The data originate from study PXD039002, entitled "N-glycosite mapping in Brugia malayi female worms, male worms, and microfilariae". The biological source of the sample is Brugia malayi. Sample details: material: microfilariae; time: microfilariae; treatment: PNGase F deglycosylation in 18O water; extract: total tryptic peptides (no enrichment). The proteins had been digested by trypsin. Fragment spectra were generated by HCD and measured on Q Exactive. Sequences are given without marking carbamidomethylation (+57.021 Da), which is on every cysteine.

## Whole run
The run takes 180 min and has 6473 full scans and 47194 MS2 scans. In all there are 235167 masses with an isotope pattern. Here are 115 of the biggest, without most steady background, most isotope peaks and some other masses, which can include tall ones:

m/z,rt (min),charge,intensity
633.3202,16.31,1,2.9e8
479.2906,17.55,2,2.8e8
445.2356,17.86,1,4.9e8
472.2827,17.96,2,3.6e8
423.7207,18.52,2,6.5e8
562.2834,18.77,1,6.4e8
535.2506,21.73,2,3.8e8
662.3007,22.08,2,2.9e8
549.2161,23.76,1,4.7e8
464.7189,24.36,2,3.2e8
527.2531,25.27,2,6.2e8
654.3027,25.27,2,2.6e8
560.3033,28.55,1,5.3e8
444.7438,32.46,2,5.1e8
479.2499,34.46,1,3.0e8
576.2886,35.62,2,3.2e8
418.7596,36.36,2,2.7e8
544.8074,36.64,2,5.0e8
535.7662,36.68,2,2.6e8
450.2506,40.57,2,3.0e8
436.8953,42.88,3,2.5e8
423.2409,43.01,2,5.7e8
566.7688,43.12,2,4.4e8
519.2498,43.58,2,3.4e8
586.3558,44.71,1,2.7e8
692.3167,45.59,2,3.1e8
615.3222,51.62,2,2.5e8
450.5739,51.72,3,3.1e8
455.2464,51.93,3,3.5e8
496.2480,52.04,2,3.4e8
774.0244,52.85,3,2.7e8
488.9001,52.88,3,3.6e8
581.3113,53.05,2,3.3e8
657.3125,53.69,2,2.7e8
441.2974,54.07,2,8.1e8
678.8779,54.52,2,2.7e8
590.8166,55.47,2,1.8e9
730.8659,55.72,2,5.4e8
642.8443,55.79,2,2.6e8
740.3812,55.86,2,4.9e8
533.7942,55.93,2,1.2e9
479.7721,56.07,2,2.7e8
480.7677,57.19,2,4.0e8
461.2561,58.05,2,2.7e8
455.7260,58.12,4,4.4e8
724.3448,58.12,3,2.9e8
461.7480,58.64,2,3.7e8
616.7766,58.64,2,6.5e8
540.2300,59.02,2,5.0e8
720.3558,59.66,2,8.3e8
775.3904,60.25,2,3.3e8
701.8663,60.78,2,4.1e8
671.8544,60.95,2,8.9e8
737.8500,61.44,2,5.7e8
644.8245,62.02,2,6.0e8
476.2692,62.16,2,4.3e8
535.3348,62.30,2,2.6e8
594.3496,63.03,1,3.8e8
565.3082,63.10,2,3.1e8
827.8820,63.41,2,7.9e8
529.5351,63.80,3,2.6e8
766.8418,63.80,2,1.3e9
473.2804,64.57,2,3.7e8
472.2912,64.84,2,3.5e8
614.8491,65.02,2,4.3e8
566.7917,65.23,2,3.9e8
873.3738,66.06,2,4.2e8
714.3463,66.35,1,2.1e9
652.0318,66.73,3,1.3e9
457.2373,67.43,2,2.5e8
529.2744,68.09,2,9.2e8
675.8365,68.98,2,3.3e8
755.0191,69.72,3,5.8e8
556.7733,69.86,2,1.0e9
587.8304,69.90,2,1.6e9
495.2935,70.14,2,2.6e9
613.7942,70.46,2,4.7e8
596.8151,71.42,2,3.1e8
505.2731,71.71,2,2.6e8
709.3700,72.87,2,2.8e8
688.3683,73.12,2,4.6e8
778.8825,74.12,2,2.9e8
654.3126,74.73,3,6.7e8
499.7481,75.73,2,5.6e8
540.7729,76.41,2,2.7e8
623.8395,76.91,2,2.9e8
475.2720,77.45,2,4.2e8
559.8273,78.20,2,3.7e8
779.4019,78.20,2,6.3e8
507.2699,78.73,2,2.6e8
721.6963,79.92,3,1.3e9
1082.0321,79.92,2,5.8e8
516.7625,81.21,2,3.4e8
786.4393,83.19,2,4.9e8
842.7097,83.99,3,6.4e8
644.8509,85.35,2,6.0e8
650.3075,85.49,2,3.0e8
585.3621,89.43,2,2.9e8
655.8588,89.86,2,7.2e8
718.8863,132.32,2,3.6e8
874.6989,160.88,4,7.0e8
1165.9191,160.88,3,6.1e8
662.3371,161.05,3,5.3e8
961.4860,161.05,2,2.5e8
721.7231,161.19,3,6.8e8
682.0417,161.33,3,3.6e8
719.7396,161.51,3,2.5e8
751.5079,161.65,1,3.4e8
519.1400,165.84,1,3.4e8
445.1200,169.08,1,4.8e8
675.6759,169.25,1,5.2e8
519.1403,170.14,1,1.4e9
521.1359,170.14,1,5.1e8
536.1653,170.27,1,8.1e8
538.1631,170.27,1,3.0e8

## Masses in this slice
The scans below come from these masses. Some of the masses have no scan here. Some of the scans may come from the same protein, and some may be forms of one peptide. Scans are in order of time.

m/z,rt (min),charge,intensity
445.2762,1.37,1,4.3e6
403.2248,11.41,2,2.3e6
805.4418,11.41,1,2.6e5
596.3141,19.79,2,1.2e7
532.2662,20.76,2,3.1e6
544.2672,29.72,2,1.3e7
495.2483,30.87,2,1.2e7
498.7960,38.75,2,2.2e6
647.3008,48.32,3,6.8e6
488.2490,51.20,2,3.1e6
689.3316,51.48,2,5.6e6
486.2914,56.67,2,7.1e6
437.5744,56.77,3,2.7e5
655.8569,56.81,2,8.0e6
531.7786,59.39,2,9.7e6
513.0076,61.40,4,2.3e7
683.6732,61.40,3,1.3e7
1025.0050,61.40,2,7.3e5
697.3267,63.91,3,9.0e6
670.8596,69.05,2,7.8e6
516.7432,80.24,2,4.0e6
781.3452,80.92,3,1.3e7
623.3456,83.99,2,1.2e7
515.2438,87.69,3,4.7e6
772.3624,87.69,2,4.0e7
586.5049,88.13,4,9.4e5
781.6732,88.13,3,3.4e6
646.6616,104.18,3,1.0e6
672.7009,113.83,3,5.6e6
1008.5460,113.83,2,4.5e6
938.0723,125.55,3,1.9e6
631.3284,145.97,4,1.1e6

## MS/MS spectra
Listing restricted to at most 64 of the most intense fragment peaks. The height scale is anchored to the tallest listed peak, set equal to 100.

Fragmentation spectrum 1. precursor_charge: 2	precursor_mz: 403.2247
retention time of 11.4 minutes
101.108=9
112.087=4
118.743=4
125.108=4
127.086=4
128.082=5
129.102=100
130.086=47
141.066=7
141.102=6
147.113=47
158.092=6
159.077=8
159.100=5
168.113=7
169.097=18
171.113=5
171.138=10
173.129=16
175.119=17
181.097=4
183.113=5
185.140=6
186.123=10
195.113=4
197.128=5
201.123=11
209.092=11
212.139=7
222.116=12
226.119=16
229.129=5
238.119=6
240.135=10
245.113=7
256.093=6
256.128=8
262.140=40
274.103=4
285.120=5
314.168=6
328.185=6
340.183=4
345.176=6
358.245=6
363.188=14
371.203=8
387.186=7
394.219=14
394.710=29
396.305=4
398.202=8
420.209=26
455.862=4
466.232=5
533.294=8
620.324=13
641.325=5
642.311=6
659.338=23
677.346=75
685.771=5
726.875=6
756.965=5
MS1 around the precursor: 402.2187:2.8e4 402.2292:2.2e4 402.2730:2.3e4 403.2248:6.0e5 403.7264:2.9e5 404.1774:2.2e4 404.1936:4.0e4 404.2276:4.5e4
Explained peaks:
147.113,y1 +K
262.140,y2 +D
363.188,y3 +T
420.209,y4 +G
533.294,y5 +I
620.324,y6 +S
677.346,y7 +G
186.123,b2 +KG
659.338,b7
129.102,y1-18
130.086,y1-17
245.113,y2-17
345.176,y3-18
168.113,b2-18
169.097,b2-17
256.128,b3-17
641.325,b7-18
642.311,b7-17
101.108,a1
394.219,precursor-18^2
394.710,precursor-17^2
141.066,int. GT-18
159.077,int. GT
171.113,int. IG
173.129,int. SI-28
183.113,int. SI-18
201.123,int. SI
256.093,int. GTD-18
274.103,int. GTD
387.186,int. IGTD
Best match: KGSIGTDK
Est. probability: 0.99
From: 60S ribosomal protein L23a, putative (Bm4425, A0A0J9XPG8)

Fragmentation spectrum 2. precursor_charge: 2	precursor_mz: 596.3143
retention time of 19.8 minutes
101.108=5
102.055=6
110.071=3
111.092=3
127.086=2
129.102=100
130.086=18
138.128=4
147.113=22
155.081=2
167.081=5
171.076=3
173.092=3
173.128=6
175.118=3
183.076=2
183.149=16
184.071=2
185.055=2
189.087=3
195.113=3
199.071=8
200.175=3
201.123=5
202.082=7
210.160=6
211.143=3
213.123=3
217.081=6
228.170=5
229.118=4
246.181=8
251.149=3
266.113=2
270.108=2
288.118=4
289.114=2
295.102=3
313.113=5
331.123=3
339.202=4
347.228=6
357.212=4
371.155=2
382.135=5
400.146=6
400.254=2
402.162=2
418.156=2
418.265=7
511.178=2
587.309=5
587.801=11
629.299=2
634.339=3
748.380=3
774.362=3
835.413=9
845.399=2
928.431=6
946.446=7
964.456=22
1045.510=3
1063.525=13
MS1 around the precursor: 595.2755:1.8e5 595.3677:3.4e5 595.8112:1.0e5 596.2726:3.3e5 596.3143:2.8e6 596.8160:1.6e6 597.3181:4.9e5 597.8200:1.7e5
Explained peaks:
147.113,y1 +K
246.181,y2 +V
347.228,y3 +T
418.265,y4 +A
634.339,y6 +SE
748.380,y7 +N
835.413,y8 +S
964.456,y9 +E
1063.525,y10 +V
228.170,b2 +KV
357.212,b3 +E
774.362,b7
845.399,b8 +A
946.446,b9 +T
1045.510,b10 +V
129.102,y1-18
130.086,y1-17
400.254,y4-18
210.160,b2-18
211.143,b2-17
339.202,b3-18
928.431,b9-18
101.108,a1
200.175,a2
587.309,precursor-18^2
587.801,precursor-17^2
155.081,int. AT-18
173.092,int. AT
173.128,int. TV-28
184.071,int. SN-18
189.087,int. ES-28
199.071,int. ES-18
201.123,int. TV
202.082,int. SN
217.081,int. ES
229.118,int. VE
270.108,int. SEA-18
288.118,int. SEA
289.114,int. SNS
313.113,int. ESN-18
331.123,int. ESN
402.162,int. NSEA
418.156,int. ESNS
102.055,imm. E
Best match: KVESNSEATVK
Est. probability: 0.99
From: BMA-ENPL-1, isoform b (bma-enpl-1, A0A1P6C609)

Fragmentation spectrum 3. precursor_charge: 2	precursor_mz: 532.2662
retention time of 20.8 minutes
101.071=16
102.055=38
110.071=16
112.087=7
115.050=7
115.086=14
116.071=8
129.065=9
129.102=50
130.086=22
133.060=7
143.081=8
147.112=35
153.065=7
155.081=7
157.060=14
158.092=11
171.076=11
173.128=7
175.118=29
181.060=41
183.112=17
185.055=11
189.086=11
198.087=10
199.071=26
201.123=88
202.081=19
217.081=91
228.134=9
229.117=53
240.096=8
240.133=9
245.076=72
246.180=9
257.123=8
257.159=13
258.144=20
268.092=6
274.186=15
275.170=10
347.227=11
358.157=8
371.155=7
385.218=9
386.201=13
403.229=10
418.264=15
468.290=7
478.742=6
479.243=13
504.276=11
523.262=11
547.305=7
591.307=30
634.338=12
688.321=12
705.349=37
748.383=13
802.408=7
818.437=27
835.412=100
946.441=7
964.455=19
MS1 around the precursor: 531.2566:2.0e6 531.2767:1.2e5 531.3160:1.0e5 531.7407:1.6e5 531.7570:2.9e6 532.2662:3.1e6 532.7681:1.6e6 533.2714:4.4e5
Compared with scan 2, the neutral mass is about 128.10 Da lighter. Recurring here: that scan's y1, y2, y3, y4, y6, y7, y8 and y9. Moved by the same mass: that scan's b3 to 229.117 (b2 here).
Explained peaks:
147.112,y1 +K
246.180,y2 +V
347.227,y3 +T
418.264,y4 +A
547.305,y5 +E
634.338,y6 +S
748.383,y7 +N
835.412,y8 +S
964.455,y9 +E
229.117,b2 +VE
129.102,y1-18
130.086,y1-17
946.441,y9-18
201.123,a2
523.262,precursor-18^2
102.055,imm. E
Best match: VESNSEATVK
Est. probability: 0.99
From: BMA-ENPL-1, isoform b (bma-enpl-1, A0A1P6C609)

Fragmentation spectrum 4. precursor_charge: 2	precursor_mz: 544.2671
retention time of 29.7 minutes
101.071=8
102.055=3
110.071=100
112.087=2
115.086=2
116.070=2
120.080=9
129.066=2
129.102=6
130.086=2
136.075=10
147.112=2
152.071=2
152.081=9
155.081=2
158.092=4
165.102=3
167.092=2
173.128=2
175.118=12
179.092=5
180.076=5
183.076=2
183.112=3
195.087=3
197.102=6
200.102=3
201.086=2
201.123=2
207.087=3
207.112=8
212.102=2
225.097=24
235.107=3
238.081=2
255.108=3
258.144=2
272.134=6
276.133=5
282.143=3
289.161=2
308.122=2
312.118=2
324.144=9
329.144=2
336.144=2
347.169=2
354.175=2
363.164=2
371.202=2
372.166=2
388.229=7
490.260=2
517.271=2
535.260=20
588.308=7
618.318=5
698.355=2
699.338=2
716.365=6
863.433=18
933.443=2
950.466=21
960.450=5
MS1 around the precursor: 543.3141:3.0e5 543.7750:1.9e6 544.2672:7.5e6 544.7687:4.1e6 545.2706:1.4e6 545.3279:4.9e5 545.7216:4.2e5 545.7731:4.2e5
Explained peaks:
175.118,y1 +R
289.161,y2 +N
388.229,y3 +V
517.271,y4 +E
588.308,y5 +A
716.365,y6 +Q
863.433,y7 +F
950.466,y8 +S
225.097,b2 +HS
372.166,b3 +F
158.092,y1-17
272.134,y2-17
371.202,y3-17
698.355,y6-18
699.338,y6-17
933.443,y8-17
207.087,b2-18
197.102,a2
535.260,precursor-18^2
183.076,int. AE-18
200.102,int. QA
201.086,int. AE
207.112,int. SF-28
235.107,int. SF
276.133,int. FQ
329.144,int. QAE
347.169,int. FQA
363.164,int. SFQ
101.071,imm. Q
102.055,imm. E
110.071,imm. H
112.087,imm. R-17
120.080,imm. F
Best match: HSFQAEVNR
Est. probability: 0.99
From: BMA-ENPL-1, isoform b (bma-enpl-1, A0A1P6C609)

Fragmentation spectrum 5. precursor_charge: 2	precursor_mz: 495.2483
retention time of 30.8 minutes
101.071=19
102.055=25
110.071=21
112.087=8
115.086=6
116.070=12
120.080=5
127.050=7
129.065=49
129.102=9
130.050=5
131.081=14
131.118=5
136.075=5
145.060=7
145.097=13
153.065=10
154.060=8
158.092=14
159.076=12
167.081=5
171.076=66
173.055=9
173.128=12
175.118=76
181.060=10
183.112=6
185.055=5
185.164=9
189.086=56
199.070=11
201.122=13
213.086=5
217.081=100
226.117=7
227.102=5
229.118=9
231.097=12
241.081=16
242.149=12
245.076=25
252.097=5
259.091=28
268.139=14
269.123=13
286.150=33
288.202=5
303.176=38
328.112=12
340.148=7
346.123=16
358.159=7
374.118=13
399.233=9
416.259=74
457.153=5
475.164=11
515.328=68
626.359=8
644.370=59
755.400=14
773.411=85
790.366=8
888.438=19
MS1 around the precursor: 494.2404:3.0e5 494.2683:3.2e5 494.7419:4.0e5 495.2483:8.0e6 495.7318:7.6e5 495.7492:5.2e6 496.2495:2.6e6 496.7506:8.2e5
Explained peaks:
175.118,y1 +R
303.176,y2 +Q
416.259,y3 +I
515.328,y4 +V
644.370,y5 +E
773.411,y6 +E
888.438,y7 +D
217.081,b2 +TD
346.123,b3 +E
475.164,b4 +E
158.092,y1-17
286.150,y2-17
399.233,y3-17
626.359,y5-18
755.400,y6-18
199.070,b2-18
328.112,b3-18
457.153,b4-18
189.086,a2
201.122,int. EV-28
229.118,int. EV
231.097,int. EE-28
241.081,int. EE-18
242.149,int. IQ
245.076,int. DE
259.091,int. EE
340.148,int. EEV-18
358.159,int. EEV
374.118,int. DEE
101.071,imm. Q
102.055,imm. E
112.087,imm. R-17
Best match: TDEEVIQR
Est. probability: 0.99
From: BMA-ENPL-1, isoform b (bma-enpl-1, A0A1P6C609)

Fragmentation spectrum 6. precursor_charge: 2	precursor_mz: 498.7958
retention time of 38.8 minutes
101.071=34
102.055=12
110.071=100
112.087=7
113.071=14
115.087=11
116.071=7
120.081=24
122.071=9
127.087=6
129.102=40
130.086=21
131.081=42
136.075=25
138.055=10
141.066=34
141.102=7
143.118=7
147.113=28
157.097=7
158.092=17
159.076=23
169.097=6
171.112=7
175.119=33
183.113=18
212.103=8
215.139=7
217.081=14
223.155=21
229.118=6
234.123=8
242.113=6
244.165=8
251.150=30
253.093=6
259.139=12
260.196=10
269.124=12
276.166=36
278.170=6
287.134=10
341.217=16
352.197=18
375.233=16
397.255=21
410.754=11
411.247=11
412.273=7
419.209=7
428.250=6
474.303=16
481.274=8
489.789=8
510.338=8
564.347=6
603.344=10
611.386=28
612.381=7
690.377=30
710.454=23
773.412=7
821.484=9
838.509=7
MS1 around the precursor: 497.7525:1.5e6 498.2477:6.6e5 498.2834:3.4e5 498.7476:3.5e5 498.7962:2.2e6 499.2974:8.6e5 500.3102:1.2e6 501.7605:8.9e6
Explained peaks:
147.113,y1 +K
260.196,y2 +L
397.255,y3 +H
510.338,y4 +L
611.386,y5 +T
710.454,y6 +V
838.509,y7 +Q
159.076,b2 +GT
287.134,b3 +Q
129.102,y1-18
130.086,y1-17
821.484,y7-17
410.754,y7-18^2
411.247,y7-17^2
141.066,b2-18
269.124,b3-18
131.081,a2
259.139,a3
489.789,precursor-18^2
215.139,int. TL
223.155,int. LH-28
251.150,int. LH
352.197,int. TLH
101.071,imm. Q
110.071,imm. H
Best match: GTQVTLHLK
Est. probability: 0.99
From: BMA-ENPL-1, isoform b (bma-enpl-1, A0A1P6C609)

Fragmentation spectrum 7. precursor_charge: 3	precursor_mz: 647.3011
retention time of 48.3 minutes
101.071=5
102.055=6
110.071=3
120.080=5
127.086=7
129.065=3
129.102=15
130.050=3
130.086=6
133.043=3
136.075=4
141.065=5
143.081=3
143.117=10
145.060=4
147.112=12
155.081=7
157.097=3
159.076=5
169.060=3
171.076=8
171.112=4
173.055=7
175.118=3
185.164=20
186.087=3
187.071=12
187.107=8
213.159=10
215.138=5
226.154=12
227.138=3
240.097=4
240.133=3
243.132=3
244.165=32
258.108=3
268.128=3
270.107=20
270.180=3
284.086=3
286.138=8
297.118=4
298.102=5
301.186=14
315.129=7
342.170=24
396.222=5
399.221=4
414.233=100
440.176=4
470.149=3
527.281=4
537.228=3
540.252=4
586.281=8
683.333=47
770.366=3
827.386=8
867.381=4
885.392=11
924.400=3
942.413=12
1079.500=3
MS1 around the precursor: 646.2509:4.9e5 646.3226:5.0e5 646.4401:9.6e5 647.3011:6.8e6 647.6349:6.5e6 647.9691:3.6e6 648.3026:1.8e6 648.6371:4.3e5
Explained peaks: none made
Best match: no reliable match

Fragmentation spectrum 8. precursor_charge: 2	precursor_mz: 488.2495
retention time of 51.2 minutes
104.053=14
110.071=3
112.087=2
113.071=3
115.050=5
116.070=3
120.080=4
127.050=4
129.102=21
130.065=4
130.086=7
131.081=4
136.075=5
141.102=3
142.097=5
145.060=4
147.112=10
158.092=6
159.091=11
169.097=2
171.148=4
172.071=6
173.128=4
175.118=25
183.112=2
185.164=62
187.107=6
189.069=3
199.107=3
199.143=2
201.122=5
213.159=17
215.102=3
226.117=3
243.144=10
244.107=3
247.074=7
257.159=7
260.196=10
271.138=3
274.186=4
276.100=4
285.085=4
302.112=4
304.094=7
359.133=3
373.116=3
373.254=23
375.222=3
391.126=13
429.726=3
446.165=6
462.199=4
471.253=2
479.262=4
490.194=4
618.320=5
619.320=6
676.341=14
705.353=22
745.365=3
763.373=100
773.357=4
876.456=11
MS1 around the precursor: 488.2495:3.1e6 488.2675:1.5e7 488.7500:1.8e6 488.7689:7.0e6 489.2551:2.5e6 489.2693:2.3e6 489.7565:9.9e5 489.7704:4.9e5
Explained peaks:
147.112,y1 +K
260.196,y2 +L
375.222,y3 +D
618.320,y5 +GW
705.353,y6 +S
115.050,b2 +GG
172.071,b3 +G
271.138,b4 +V
129.102,y1-18
130.086,y1-17
243.144,a4
159.091,imm. W
Best match: GGGVSGWDLK
Est. probability: 0.90
From: Dolichol-phosphate mannosyltransferase subunit 1 (bma-dpm-1, A0A0J9Y5J9)

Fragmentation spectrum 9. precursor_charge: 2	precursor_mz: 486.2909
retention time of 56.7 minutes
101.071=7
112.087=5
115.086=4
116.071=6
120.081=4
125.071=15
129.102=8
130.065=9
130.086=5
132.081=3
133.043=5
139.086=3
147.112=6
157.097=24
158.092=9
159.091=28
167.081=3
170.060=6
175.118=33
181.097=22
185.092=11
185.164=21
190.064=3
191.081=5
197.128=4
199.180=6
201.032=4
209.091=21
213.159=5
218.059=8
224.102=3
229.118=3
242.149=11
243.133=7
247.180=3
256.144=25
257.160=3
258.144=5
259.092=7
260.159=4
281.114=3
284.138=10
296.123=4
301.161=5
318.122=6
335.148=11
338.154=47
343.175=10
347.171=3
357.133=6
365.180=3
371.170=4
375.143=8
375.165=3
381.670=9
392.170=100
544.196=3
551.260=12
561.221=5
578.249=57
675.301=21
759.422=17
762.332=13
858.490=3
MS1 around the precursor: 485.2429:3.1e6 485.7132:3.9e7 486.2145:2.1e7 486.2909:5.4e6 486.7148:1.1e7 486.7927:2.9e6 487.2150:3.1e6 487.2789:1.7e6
Explained peaks:
147.112,y1 +K
759.422,y6
858.490,y7 +V
213.159,b2 +LV
129.102,y1-18
130.086,y1-17
257.160,y2-18
258.144,y2-17
185.164,a2
101.071,imm. Q
Best match: LVEELLQK
Est. probability: 0.90
From: Ribosome maturation protein SBDS (bma-sbds-1, A0A0K0JM58)

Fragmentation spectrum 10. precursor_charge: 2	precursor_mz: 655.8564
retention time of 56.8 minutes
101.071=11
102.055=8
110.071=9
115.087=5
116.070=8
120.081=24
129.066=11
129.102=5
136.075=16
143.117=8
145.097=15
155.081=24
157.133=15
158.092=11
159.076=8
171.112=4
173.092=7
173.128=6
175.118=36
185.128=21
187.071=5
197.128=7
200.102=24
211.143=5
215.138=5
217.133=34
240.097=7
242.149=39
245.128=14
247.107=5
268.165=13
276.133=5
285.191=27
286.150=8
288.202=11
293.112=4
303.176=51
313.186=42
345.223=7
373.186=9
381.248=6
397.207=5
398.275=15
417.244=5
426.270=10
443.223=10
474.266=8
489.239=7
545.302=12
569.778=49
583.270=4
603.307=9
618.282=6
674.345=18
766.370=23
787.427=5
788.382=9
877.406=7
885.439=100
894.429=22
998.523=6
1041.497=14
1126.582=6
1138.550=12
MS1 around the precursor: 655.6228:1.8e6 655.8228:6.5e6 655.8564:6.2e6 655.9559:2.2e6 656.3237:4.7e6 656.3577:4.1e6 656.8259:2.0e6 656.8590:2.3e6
Explained peaks:
175.118,y1 +R
303.176,y2 +Q
489.239,y4 +AD
618.282,y5 +E
788.382,y7 +GI
885.439,y8 +P
443.223,y8^2
998.523,y9 +L
1126.582,y11 +GA
185.128,b2 +IA
242.149,b3 +G
313.186,b4 +A
426.270,b5 +L
158.092,y1-17
286.150,y2-17
157.133,a2
285.191,a4
398.275,a5
200.102,int. AGA
268.165,int. LPG
381.248,int. LPGI
397.207,int. PGIE
583.270,int. PGIEAD
101.071,imm. Q
102.055,imm. E
Best match: IAGALPGIEADQR
Est. probability: 0.99
From: BMA-RAB-6.2 (bma-rab-6.1, A0A0I9N546)

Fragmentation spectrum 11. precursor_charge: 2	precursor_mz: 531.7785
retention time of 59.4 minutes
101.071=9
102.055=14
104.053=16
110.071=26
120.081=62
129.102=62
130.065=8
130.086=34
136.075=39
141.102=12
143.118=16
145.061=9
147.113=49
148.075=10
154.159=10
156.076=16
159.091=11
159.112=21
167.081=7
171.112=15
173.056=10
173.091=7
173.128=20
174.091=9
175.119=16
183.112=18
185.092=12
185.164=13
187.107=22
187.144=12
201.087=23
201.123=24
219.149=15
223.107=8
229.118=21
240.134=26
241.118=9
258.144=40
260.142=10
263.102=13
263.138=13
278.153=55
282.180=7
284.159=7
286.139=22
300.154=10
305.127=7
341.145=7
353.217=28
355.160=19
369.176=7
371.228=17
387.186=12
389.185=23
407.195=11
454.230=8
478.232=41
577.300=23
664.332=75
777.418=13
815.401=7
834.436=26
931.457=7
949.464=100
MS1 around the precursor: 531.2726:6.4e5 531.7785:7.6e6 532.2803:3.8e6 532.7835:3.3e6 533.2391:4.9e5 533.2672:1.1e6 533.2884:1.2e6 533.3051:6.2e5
Explained peaks:
147.113,y1 +K
278.153,y2 +M
407.195,y3 +E
478.232,y4 +A
577.300,y5 +V
664.332,y6 +S
777.418,y7 +L
834.436,y8 +G
949.464,y9 +D
229.118,b2 +LD
286.139,b3 +G
129.102,y1-18
130.086,y1-17
260.142,y2-18
389.185,y3-18
931.457,y9-18
201.123,a2
258.144,a3
143.118,int. GL-28
145.061,int. DG-28
159.112,int. SV-28
171.112,int. GL
173.056,int. DG
173.091,int. AE-28
187.107,int. SV
201.087,int. AE
300.154,int. VAE
371.228,int. LSVA
387.186,int. SVAE
102.055,imm. E
104.053,imm. M
Best match: LDGLSVAEMK
Est. probability: 0.99
From: BMA-ENPL-1, isoform b (bma-enpl-1, A0A1P6C609)

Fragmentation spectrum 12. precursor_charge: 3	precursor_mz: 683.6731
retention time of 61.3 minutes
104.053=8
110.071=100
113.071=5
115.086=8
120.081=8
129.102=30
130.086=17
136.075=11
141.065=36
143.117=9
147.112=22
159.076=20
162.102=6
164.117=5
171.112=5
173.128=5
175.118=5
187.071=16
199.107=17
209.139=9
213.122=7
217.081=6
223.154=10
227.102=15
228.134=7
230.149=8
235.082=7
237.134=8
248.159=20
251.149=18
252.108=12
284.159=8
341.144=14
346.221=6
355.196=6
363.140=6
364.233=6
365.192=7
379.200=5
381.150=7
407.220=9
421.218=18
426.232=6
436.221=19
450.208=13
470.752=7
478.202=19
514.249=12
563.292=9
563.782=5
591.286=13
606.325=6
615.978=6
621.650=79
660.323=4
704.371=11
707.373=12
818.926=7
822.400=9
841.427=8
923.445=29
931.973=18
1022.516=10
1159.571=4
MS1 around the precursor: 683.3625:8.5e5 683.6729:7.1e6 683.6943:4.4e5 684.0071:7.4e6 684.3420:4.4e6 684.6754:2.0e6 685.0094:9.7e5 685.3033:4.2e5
Explained peaks:
147.112,y1 +K
248.159,y2 +T
379.200,y3 +M
436.221,y4 +G
606.325,y6 +GI
707.373,y7 +T
822.400,y8 +D
923.445,y9 +T
1022.516,y10 +V
1159.571,y11 +H
818.926,y15^2
931.973,y17^2 +PE
621.650,y17^3
187.071,b2 +AD
514.249,b9^2
563.782,b10^2 +V
129.102,y1-18
130.086,y1-17
230.149,y2-18
159.076,a2
143.117,int. GI-28
171.112,int. GI
199.107,int. PE-28
209.139,int. HV-28
217.081,int. TD
223.154,int. HI-28
227.102,int. PE
228.134,int. GIG
237.134,int. HV
251.149,int. HI
252.108,int. NH
341.144,int. PEN
363.140,int. ENH-18
364.233,int. HIL
365.192,int. NHI
381.150,int. ENH
478.202,int. PENH
591.286,int. PENHI
704.371,int. PENHIL
104.053,imm. M
110.071,imm. H
Best match: ADPENHILHVTDTGIGMTK
Est. probability: 0.99
From: BMA-ENPL-1, isoform b (bma-enpl-1, A0A1P6C609)

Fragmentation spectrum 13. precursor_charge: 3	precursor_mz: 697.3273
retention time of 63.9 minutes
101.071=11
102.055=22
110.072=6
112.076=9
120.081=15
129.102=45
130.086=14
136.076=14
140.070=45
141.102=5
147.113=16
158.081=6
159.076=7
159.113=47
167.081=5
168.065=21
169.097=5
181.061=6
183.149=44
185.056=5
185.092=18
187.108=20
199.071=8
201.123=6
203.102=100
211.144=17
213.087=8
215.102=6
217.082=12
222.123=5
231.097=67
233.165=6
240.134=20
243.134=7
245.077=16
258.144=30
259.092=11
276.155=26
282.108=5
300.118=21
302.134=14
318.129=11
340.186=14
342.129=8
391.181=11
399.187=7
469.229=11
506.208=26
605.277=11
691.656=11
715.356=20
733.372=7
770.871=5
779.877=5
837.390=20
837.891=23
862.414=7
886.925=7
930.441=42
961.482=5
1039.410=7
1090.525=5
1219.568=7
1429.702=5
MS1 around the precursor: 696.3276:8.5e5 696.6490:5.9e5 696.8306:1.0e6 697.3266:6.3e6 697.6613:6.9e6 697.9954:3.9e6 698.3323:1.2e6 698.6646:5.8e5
Explained peaks:
147.113,y1 +K
276.155,y2 +E
391.181,y3 +D
506.208,y4 +N(deam)
605.277,y5 +V
733.372,y6 +K
862.414,y7 +E
961.482,y8 +V
1090.525,y9 +E
1219.568,y10 +E
1429.702,y12 +PI
715.356,y12^2
779.877,y13^2 +E
837.390,y14^2 +D
886.925,y15^2 +V
930.441,y16^2 +S
231.097,b2 +TE
318.129,b3 +S
129.102,y1-18
130.086,y1-17
258.144,y2-18
770.871,y13-18^2
213.087,b2-18
300.118,b3-18
399.187,b4-18
203.102,a2
691.656,precursor-17^3
159.113,int. SV-28
169.097,int. SV-18
183.149,int. PI-28
187.108,int. SV
199.071,int. ES-18
211.144,int. PI
215.102,int. VD
217.082,int. ES
243.134,int. IE
245.077,int. DE
259.092,int. EE
302.134,int. SVD
340.186,int. EPI
342.129,int. DEP
469.229,int. EPIE
102.055,imm. E
837.891,y14^2 iso1
Best match: TESVDEPIEEVEKVN(deam)DEK
Est. probability: 0.99
From: BMA-ENPL-1, isoform b (bma-enpl-1, A0A1P6C609)

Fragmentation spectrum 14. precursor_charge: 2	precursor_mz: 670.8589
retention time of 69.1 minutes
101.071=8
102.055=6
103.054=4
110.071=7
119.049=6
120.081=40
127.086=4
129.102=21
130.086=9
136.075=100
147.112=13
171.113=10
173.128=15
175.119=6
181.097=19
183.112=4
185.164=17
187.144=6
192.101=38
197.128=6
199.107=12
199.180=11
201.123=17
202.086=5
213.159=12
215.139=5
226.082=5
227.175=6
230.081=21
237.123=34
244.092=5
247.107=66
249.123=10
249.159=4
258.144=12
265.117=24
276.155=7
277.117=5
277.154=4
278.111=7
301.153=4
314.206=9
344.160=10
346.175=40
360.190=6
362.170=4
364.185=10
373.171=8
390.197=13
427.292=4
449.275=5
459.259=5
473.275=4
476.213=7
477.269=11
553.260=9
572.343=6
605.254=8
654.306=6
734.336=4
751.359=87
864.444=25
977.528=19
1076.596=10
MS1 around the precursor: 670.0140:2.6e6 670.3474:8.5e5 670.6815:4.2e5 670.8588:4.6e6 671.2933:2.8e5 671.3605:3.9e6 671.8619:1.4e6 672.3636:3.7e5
Explained peaks:
147.112,y1 +K
276.155,y2 +E
390.197,y3 +N
553.260,y4 +Y
654.306,y5 +T
751.359,y6 +P
864.444,y7 +L
977.528,y8 +L
1076.596,y9 +V
265.117,b2 +YT
364.185,b3 +V
477.269,b4 +L
129.102,y1-18
130.086,y1-17
258.144,y2-18
373.171,y3-17
734.336,y6-17
247.107,b2-18
346.175,b3-18
459.259,b4-18
572.343,b5-18
237.123,a2
449.275,a4
171.113,int. PT-28
173.128,int. TV-28
181.097,int. PT-18
183.112,int. TV-18
185.164,int. VL-28
199.107,int. PT
199.180,int. LL-28
201.123,int. TV
213.159,int. VL
226.082,int. NE-18
227.175,int. LL
244.092,int. NE
278.111,int. YN
314.206,int. TVL
344.160,int. PTY-18
362.170,int. PTY
427.292,int. TVLL
476.213,int. PTYN
605.254,int. PTYNE
102.055,imm. E
136.075,imm. Y
Best match: YTVLLPTYNEK
Est. probability: 0.99
From: Dolichol-phosphate mannosyltransferase subunit 1 (bma-dpm-1, A0A0J9Y5J9)

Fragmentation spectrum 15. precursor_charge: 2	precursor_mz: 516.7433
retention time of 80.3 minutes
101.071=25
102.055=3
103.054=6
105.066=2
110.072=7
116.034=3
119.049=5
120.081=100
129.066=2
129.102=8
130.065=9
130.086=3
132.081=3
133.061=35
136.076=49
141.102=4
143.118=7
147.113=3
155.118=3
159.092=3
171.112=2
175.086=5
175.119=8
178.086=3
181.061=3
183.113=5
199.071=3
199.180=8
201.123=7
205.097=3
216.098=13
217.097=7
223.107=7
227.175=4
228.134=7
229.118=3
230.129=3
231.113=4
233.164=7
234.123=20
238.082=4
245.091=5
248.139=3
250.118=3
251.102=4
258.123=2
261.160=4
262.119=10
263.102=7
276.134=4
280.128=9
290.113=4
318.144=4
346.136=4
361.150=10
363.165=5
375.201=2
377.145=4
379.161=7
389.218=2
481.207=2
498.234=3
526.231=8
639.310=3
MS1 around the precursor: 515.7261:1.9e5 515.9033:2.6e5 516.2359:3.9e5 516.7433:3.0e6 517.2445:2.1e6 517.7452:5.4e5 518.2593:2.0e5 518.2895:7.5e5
Explained peaks:
133.061,y1 +N
280.128,y2 +F
251.102,b2 +YS
379.161,b3 +Q
526.231,b4 +F
639.310,b5 +I
116.034,y1-17
262.119,y2-18
263.102,y2-17
377.145,y3-17
361.150,b3-18
223.107,a2
498.234,a4
216.098,int. SQ
228.134,int. IN
233.164,int. FI-28
248.139,int. QF-28
261.160,int. FI
276.134,int. QF
363.165,int. SQF
375.201,int. FIN
389.218,int. QFI
101.071,imm. Q
120.081,imm. F
136.076,imm. Y
Best match: YSQFINFN
Est. probability: 0.99
From: BMA-ENPL-1, isoform b (bma-enpl-1, A0A1P6C609)

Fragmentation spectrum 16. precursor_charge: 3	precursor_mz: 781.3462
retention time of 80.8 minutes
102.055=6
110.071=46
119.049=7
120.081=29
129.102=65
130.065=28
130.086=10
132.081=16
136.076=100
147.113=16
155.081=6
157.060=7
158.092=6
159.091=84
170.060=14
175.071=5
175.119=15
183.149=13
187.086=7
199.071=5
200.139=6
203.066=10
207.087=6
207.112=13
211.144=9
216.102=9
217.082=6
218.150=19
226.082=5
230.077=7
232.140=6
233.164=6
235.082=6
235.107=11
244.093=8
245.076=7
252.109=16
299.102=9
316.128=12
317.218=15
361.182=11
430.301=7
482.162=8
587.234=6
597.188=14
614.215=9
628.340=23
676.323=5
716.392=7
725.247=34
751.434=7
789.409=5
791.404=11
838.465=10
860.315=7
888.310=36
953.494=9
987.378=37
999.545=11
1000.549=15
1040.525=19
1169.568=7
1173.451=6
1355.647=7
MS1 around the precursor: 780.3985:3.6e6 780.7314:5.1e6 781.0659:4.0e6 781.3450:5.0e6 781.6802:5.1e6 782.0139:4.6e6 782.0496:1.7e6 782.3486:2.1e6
Explained peaks:
147.113,y1 +K
218.150,y2 +A
317.218,y3 +V
430.301,y4 +I
751.434,y7 +SSF
838.465,y8 +S
953.494,y9 +D
1040.525,y10 +S
1169.568,y11 +E
1355.647,y12 +W
252.109,b2 +HN
482.162,b4 +DD
597.188,b5 +D
299.102,b5^2
725.247,b6 +Q
888.310,b7 +Y
987.378,b8 +V
1173.451,b9 +W
587.234,b9^2
129.102,y1-18
130.086,y1-17
200.139,y2-18
235.082,b2-17
860.315,a7
157.060,int. SS-18
175.071,int. SS
199.071,int. ES-18
203.066,int. SD
217.082,int. ES
230.077,int. ND
244.093,int. DQ
316.128,int. WE
102.055,imm. E
110.071,imm. H
120.081,imm. F
136.076,imm. Y
159.091,imm. W
Best match: HNDDDQYVWESDSSSFIVAK
Est. probability: 0.99
From: BMA-ENPL-1, isoform b (bma-enpl-1, A0A1P6C609)
Probable second peptide in the scan: YAKDETDEFLKPIILSDEGR (3+), giving y1 175.119, y2 232.140, b2 235.107, y3 361.182, y6 676.323, y7 789.409, y9 999.545

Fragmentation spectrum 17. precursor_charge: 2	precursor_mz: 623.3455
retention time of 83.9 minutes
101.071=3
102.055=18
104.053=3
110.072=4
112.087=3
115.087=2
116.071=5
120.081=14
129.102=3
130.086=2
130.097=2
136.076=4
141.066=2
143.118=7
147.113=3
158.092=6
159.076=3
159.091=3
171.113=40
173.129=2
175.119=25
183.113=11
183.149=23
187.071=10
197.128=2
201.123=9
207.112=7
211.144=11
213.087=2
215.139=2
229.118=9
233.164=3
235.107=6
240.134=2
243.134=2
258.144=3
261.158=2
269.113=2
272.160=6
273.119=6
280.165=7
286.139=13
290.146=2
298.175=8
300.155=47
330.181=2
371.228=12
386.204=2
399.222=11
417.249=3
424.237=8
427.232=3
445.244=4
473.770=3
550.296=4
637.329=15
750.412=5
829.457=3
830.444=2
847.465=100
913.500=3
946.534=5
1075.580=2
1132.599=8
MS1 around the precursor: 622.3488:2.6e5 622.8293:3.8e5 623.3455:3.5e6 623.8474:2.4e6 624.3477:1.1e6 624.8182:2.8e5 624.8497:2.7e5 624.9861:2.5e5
Explained peaks:
175.119,y1 +R
290.146,y2 +D
550.296,y4 +FI
637.329,y5 +S
750.412,y6 +I
847.465,y7 +P
424.237,y7^2
946.534,y8 +V
473.770,y8^2
1075.580,y9 +E
1132.599,y10 +G
171.113,b2 +IG
300.155,b3 +E
399.222,b4 +V
158.092,y1-17
273.119,y2-17
386.204,y3-17
829.457,y7-18
830.444,y7-17
143.118,a2
272.160,a3
371.228,a4
159.076,int. GE-28
173.129,int. IS-28
183.113,int. IS-18
183.149,int. PI-28
187.071,int. GE
197.128,int. VP
201.123,int. IS
207.112,int. SF-28
211.144,int. PI
229.118,int. EV
233.164,int. FI-28
235.107,int. SF
261.158,int. FI
280.165,int. PIS-18
286.139,int. GEV
298.175,int. PIS
445.244,int. PISF
102.055,imm. E
112.087,imm. R-17
120.081,imm. F
Best match: IGEVPISFIDR
Est. probability: 0.99
From: Dolichol-phosphate mannosyltransferase subunit 1 (bma-dpm-1, A0A0J9Y5J9)

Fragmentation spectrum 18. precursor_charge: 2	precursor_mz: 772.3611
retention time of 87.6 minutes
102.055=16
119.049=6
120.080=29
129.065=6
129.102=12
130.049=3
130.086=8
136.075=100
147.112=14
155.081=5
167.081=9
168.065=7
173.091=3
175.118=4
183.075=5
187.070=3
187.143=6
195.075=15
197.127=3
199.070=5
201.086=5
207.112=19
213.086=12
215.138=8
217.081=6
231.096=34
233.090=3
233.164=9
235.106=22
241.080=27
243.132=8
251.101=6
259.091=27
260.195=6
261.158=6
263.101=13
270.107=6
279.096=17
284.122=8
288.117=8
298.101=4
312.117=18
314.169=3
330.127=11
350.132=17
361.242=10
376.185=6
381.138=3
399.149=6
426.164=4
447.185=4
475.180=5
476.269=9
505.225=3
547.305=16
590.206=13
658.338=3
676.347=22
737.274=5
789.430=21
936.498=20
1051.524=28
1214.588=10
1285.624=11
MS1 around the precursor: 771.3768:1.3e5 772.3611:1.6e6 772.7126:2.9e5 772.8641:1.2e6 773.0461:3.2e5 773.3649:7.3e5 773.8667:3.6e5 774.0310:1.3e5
Explained peaks:
147.112,y1 +K
260.195,y2 +L
361.242,y3 +T
476.269,y4 +D
547.305,y5 +A
676.347,y6 +E
789.430,y7 +L
936.498,y8 +F
1051.524,y9 +D
1214.588,y10 +Y
1285.624,y11 +A
259.091,b2 +EE
330.127,b3 +A
129.102,y1-18
130.086,y1-17
658.338,y6-18
241.080,b2-18
312.117,b3-18
475.180,b4-18
590.206,b5-18
737.274,b6-18
102.055,a1
231.096,a2
173.091,int. EA-28
183.075,int. EA-18
187.070,int. AD
187.143,int. TL-28
197.127,int. TL-18
199.070,int. DT-18
201.086,int. EA
207.112,int. AY-28
215.138,int. TL
217.081,int. DT
233.164,int. FL-28
235.106,int. AY
243.132,int. LE
251.101,int. YD-28
261.158,int. FL
263.101,int. DF
270.107,int. ADT-18
279.096,int. YD
288.117,int. ADT
314.169,int. LEA
350.132,int. AYD
376.185,int. DFL
426.164,int. YDF
505.225,int. DFLE
120.080,imm. F
136.075,imm. Y
Best match: EEAYDFLEADTLK
Est. probability: 0.99
From: BMA-ENPL-1, isoform b (bma-enpl-1, A0A1P6C609)

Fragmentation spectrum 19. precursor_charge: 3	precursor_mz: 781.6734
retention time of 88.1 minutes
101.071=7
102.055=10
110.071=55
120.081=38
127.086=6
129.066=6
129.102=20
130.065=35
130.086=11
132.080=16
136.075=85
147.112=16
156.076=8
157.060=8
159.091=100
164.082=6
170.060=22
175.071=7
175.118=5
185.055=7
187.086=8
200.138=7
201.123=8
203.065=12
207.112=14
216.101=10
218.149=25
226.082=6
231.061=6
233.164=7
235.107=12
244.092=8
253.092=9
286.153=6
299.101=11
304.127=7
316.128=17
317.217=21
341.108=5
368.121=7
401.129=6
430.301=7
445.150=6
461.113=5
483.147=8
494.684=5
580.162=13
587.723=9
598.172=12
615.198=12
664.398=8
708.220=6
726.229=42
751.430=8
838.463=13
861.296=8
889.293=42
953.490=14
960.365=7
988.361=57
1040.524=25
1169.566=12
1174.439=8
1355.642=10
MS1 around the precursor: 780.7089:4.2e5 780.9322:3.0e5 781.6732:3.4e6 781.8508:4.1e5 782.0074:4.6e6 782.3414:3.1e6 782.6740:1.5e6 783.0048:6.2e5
Relative to scan 16, this peptide measures about 0.98 Da heavier. Shared peaks include that scan's y3, y4, y7, y8, y9, y10, y11 and y12. Shifted by that mass: that scan's b2 to 253.092, b4 to 483.147, b5 to 598.172, b6 to 726.229, b7 to 889.293.
Explained peaks:
147.112,y1 +K
218.149,y2 +A
317.217,y3 +V
430.301,y4 +I
664.398,y6 +SF
751.430,y7 +S
838.463,y8 +S
953.490,y9 +D
1040.524,y10 +S
1169.566,y11 +E
1355.642,y12 +W
253.092,b2 +HN(deam)
368.121,b3 +D
483.147,b4 +D
598.172,b5 +D
726.229,b6 +Q
889.293,b7 +Y
445.150,b7^2
988.361,b8 +V
494.684,b8^2
1174.439,b9 +W
587.723,b9^2
129.102,y1-18
130.086,y1-17
200.138,y2-18
201.123,y2-17
580.162,b5-18
708.220,b6-18
861.296,a7
960.365,a8
157.060,int. SS-18
175.071,int. SS
185.055,int. SD-18
203.065,int. SD
207.112,int. SF-28
231.061,int. N(deam)D
235.107,int. SF
244.092,int. DQ
286.153,int. VW
316.128,int. WE
461.113,int. N(deam)DDD
101.071,imm. Q
102.055,imm. E
110.071,imm. H
120.081,imm. F
136.075,imm. Y
159.091,imm. W
Best match: HN(deam)DDDQYVWESDSSSFIVAK
Est. probability: 0.98
From: BMA-ENPL-1, isoform b (bma-enpl-1, A0A1P6C609)

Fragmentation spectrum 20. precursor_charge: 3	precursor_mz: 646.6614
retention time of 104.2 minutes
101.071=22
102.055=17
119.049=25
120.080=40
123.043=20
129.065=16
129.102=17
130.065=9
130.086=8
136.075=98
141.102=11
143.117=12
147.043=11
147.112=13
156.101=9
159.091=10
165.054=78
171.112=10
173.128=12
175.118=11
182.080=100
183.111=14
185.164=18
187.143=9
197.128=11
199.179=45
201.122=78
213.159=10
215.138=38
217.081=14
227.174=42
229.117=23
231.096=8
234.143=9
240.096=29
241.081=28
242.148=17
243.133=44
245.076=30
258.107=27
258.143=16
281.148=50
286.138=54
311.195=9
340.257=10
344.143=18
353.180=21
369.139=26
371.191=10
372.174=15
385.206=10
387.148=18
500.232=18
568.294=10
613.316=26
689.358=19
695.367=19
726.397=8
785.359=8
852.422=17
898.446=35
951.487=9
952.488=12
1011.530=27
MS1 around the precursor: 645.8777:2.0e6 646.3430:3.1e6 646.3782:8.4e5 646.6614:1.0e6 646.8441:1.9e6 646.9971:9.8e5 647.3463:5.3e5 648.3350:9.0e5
Explained peaks:
147.112,y1 +K
234.143,y2 +S
695.367,y6
229.117,b2 +DI
344.143,b3 +D
129.102,y1-18
130.086,y1-17
201.122,a2
101.071,imm. Q
102.055,imm. E
120.080,imm. F
Best match: DIDEVLQTETVFTNVSK
Est. probability: 0.55
From: Ribosome maturation protein SBDS (bma-sbds-1, A0A0K0JM58), if the peptide is right

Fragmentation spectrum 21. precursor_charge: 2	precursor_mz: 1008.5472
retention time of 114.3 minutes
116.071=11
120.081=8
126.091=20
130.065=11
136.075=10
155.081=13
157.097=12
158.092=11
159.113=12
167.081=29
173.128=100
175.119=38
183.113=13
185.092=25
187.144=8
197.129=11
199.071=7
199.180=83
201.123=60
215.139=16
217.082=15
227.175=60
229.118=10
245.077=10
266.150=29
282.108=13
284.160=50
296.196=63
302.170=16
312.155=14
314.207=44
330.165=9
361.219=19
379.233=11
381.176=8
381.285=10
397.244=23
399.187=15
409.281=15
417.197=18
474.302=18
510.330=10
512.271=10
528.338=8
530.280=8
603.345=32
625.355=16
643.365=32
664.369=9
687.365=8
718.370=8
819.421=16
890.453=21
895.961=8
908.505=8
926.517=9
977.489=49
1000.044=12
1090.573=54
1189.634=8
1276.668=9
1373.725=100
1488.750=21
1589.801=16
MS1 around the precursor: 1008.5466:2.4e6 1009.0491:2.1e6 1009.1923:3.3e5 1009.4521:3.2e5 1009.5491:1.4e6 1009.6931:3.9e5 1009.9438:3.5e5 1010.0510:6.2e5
Explained peaks:
175.119,y1 +R
361.219,y3 +SV
474.302,y4 +L
603.345,y5 +E
718.370,y6 +D
819.421,y7 +T
890.453,y8 +A
977.489,y9 +S
1090.573,y10 +L
1189.634,y11 +V
1276.668,y12 +S
1373.725,y13 +P
687.365,y13^2
1488.750,y14 +D
1589.801,y15 +T
227.175,b2 +LL
314.207,b3 +S
528.338,b5 +LT
643.365,b6 +D
926.517,b9 +PSV
158.092,y1-17
296.196,b3-18
409.281,b4-18
510.330,b5-18
625.355,b6-18
908.505,b9-18
199.180,a2
157.097,int. PS-28
167.081,int. PS-18
173.128,int. LS-28
183.113,int. LS-18
185.092,int. PS
187.144,int. LT-28
197.129,int. LT-18
199.071,int. TD-18
201.123,int. LS
215.139,int. LT
217.082,int. TD
245.077,int. DE
266.150,int. PSV-18
284.160,int. PSV
302.170,int. SLT
312.155,int. LTD-18
330.165,int. LTD
397.244,int. PSVL
399.187,int. DPSV
417.197,int. SLTD
Best match: LLSLTDPSVLSATDELSVR
Est. probability: 0.99
From: BMA-ENPL-1, isoform b (bma-enpl-1, A0A1P6C609)

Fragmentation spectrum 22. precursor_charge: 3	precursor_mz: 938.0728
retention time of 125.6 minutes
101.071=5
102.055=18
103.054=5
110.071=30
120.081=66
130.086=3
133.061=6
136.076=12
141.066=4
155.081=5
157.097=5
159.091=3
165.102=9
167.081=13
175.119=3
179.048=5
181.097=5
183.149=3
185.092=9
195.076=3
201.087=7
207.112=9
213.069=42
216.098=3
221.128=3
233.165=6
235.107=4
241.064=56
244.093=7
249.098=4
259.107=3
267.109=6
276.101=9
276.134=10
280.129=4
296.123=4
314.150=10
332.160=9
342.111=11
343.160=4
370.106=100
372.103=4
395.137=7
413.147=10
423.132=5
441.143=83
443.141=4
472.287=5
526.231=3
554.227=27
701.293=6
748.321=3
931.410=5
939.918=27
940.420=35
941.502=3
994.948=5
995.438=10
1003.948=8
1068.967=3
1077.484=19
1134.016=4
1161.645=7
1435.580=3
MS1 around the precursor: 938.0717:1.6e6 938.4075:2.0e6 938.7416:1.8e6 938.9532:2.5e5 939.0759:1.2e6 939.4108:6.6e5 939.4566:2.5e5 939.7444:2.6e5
Explained peaks: none made
Best match: not identified

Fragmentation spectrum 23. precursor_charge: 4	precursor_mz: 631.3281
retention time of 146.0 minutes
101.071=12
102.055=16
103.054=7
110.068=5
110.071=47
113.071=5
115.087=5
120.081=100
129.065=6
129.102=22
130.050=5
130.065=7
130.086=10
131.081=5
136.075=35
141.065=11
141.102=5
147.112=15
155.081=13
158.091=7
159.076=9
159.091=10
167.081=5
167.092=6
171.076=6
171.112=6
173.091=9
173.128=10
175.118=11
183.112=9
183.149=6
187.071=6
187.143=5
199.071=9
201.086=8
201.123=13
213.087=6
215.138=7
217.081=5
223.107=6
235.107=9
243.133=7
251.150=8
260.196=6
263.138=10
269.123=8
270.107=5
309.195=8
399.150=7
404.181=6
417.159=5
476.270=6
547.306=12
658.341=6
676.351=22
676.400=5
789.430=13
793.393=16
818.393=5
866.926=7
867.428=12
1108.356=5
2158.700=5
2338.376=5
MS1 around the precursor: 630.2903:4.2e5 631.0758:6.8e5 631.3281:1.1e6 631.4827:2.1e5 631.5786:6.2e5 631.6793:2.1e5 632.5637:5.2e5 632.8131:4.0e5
Explained peaks:
147.112,y1 +K
260.196,y2 +L
476.270,y4 +DT
547.306,y5 +A
676.351,y6 +E
789.430,y7 +L
159.076,b2 +GT
793.393,b14^2
866.926,b15^2 +F
129.102,y1-18
130.086,y1-17
658.341,y6-18
141.065,b2-18
269.123,b3-18
270.107,b3-17
131.081,a2
173.091,int. EA-28
173.128,int. VT-28
183.112,int. VT-18
187.071,int. AD
187.143,int. TL-28
199.071,int. DT-18
201.086,int. EA
201.123,int. VT
215.138,int. TL
217.081,int. DT
235.107,int. AY
243.133,int. LE
251.150,int. LH
417.159,int. EADT
101.071,imm. Q
102.055,imm. E
110.071,imm. H
120.081,imm. F
136.075,imm. Y
867.428,b15^2 iso1
Best match: GTQVTLHLKEEAYDFLEADTLK via the M+1 peak
Est. probability: 0.90
From: BMA-ENPL-1, isoform b (bma-enpl-1, A0A1P6C609)

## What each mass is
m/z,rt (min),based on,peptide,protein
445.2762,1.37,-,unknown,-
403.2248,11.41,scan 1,KGSIGTDK,"60S ribosomal protein L23a, putative (A0A0J9XPG8)"
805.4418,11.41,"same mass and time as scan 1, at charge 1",KGSIGTDK,"60S ribosomal protein L23a, putative (A0A0J9XPG8)"
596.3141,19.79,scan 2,KVESNSEATVK,bma-enpl-1
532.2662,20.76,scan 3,VESNSEATVK,bma-enpl-1
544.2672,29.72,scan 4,HSFQAEVNR,bma-enpl-1
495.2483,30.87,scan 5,TDEEVIQR,bma-enpl-1
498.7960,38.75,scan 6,GTQVTLHLK,bma-enpl-1
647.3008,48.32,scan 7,unknown,-
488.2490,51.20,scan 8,GGGVSGWDLK,bma-dpm-1
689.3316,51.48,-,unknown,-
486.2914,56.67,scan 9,LVEELLQK,bma-sbds-1
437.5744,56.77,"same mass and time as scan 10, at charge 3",IAGALPGIEADQR,bma-rab-6.1
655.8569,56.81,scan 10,IAGALPGIEADQR,bma-rab-6.1
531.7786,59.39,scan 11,LDGLSVAEMK,bma-enpl-1
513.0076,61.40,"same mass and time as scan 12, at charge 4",ADPENHILHVTDTGIGMTK,bma-enpl-1
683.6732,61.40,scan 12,ADPENHILHVTDTGIGMTK,bma-enpl-1
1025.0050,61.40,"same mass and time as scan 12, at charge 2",ADPENHILHVTDTGIGMTK,bma-enpl-1
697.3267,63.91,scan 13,TESVDEPIEEVEKVN(deam)DEK,bma-enpl-1
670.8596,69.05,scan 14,YTVLLPTYNEK,bma-dpm-1
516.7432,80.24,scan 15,YSQFINFN,bma-enpl-1
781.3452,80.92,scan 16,HNDDDQYVWESDSSSFIVAK,bma-enpl-1
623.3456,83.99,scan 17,IGEVPISFIDR,bma-dpm-1
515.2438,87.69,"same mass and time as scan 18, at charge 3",EEAYDFLEADTLK,bma-enpl-1
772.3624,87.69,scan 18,EEAYDFLEADTLK,bma-enpl-1
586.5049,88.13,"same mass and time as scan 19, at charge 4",HN(deam)DDDQYVWESDSSSFIVAK,bma-enpl-1
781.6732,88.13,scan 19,HN(deam)DDDQYVWESDSSSFIVAK,bma-enpl-1
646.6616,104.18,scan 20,DIDEVLQTETVFTNVSK (uncertain),"bma-sbds-1, if the peptide is right"
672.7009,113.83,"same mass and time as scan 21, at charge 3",LLSLTDPSVLSATDELSVR,bma-enpl-1
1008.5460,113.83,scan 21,LLSLTDPSVLSATDELSVR,bma-enpl-1
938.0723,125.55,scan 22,unknown,-
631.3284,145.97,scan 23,GTQVTLHLKEEAYDFLEADTLK via the M+1 peak,bma-enpl-1

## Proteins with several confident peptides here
- Scans 2, 3, 4, 5, 6, 11, 12, 13, 15, 16, 18, 19, 21 and 23: 13 peptides of BMA-ENPL-1, isoform b (bma-enpl-1, A0A1P6C609). These scans cover residues 30-40, 52-59, 66-75, 84-92, 125-143, 146-164, 223-242, 252-273, 279-286 and 294-311 of its 789 residues.
- Scans 8, 14 and 17: 3 peptides of Dolichol-phosphate mannosyltransferase subunit 1 (bma-dpm-1, A0A0J9Y5J9). These scans cover residues 10-20, 134-143 and 207-217 of its 243 residues.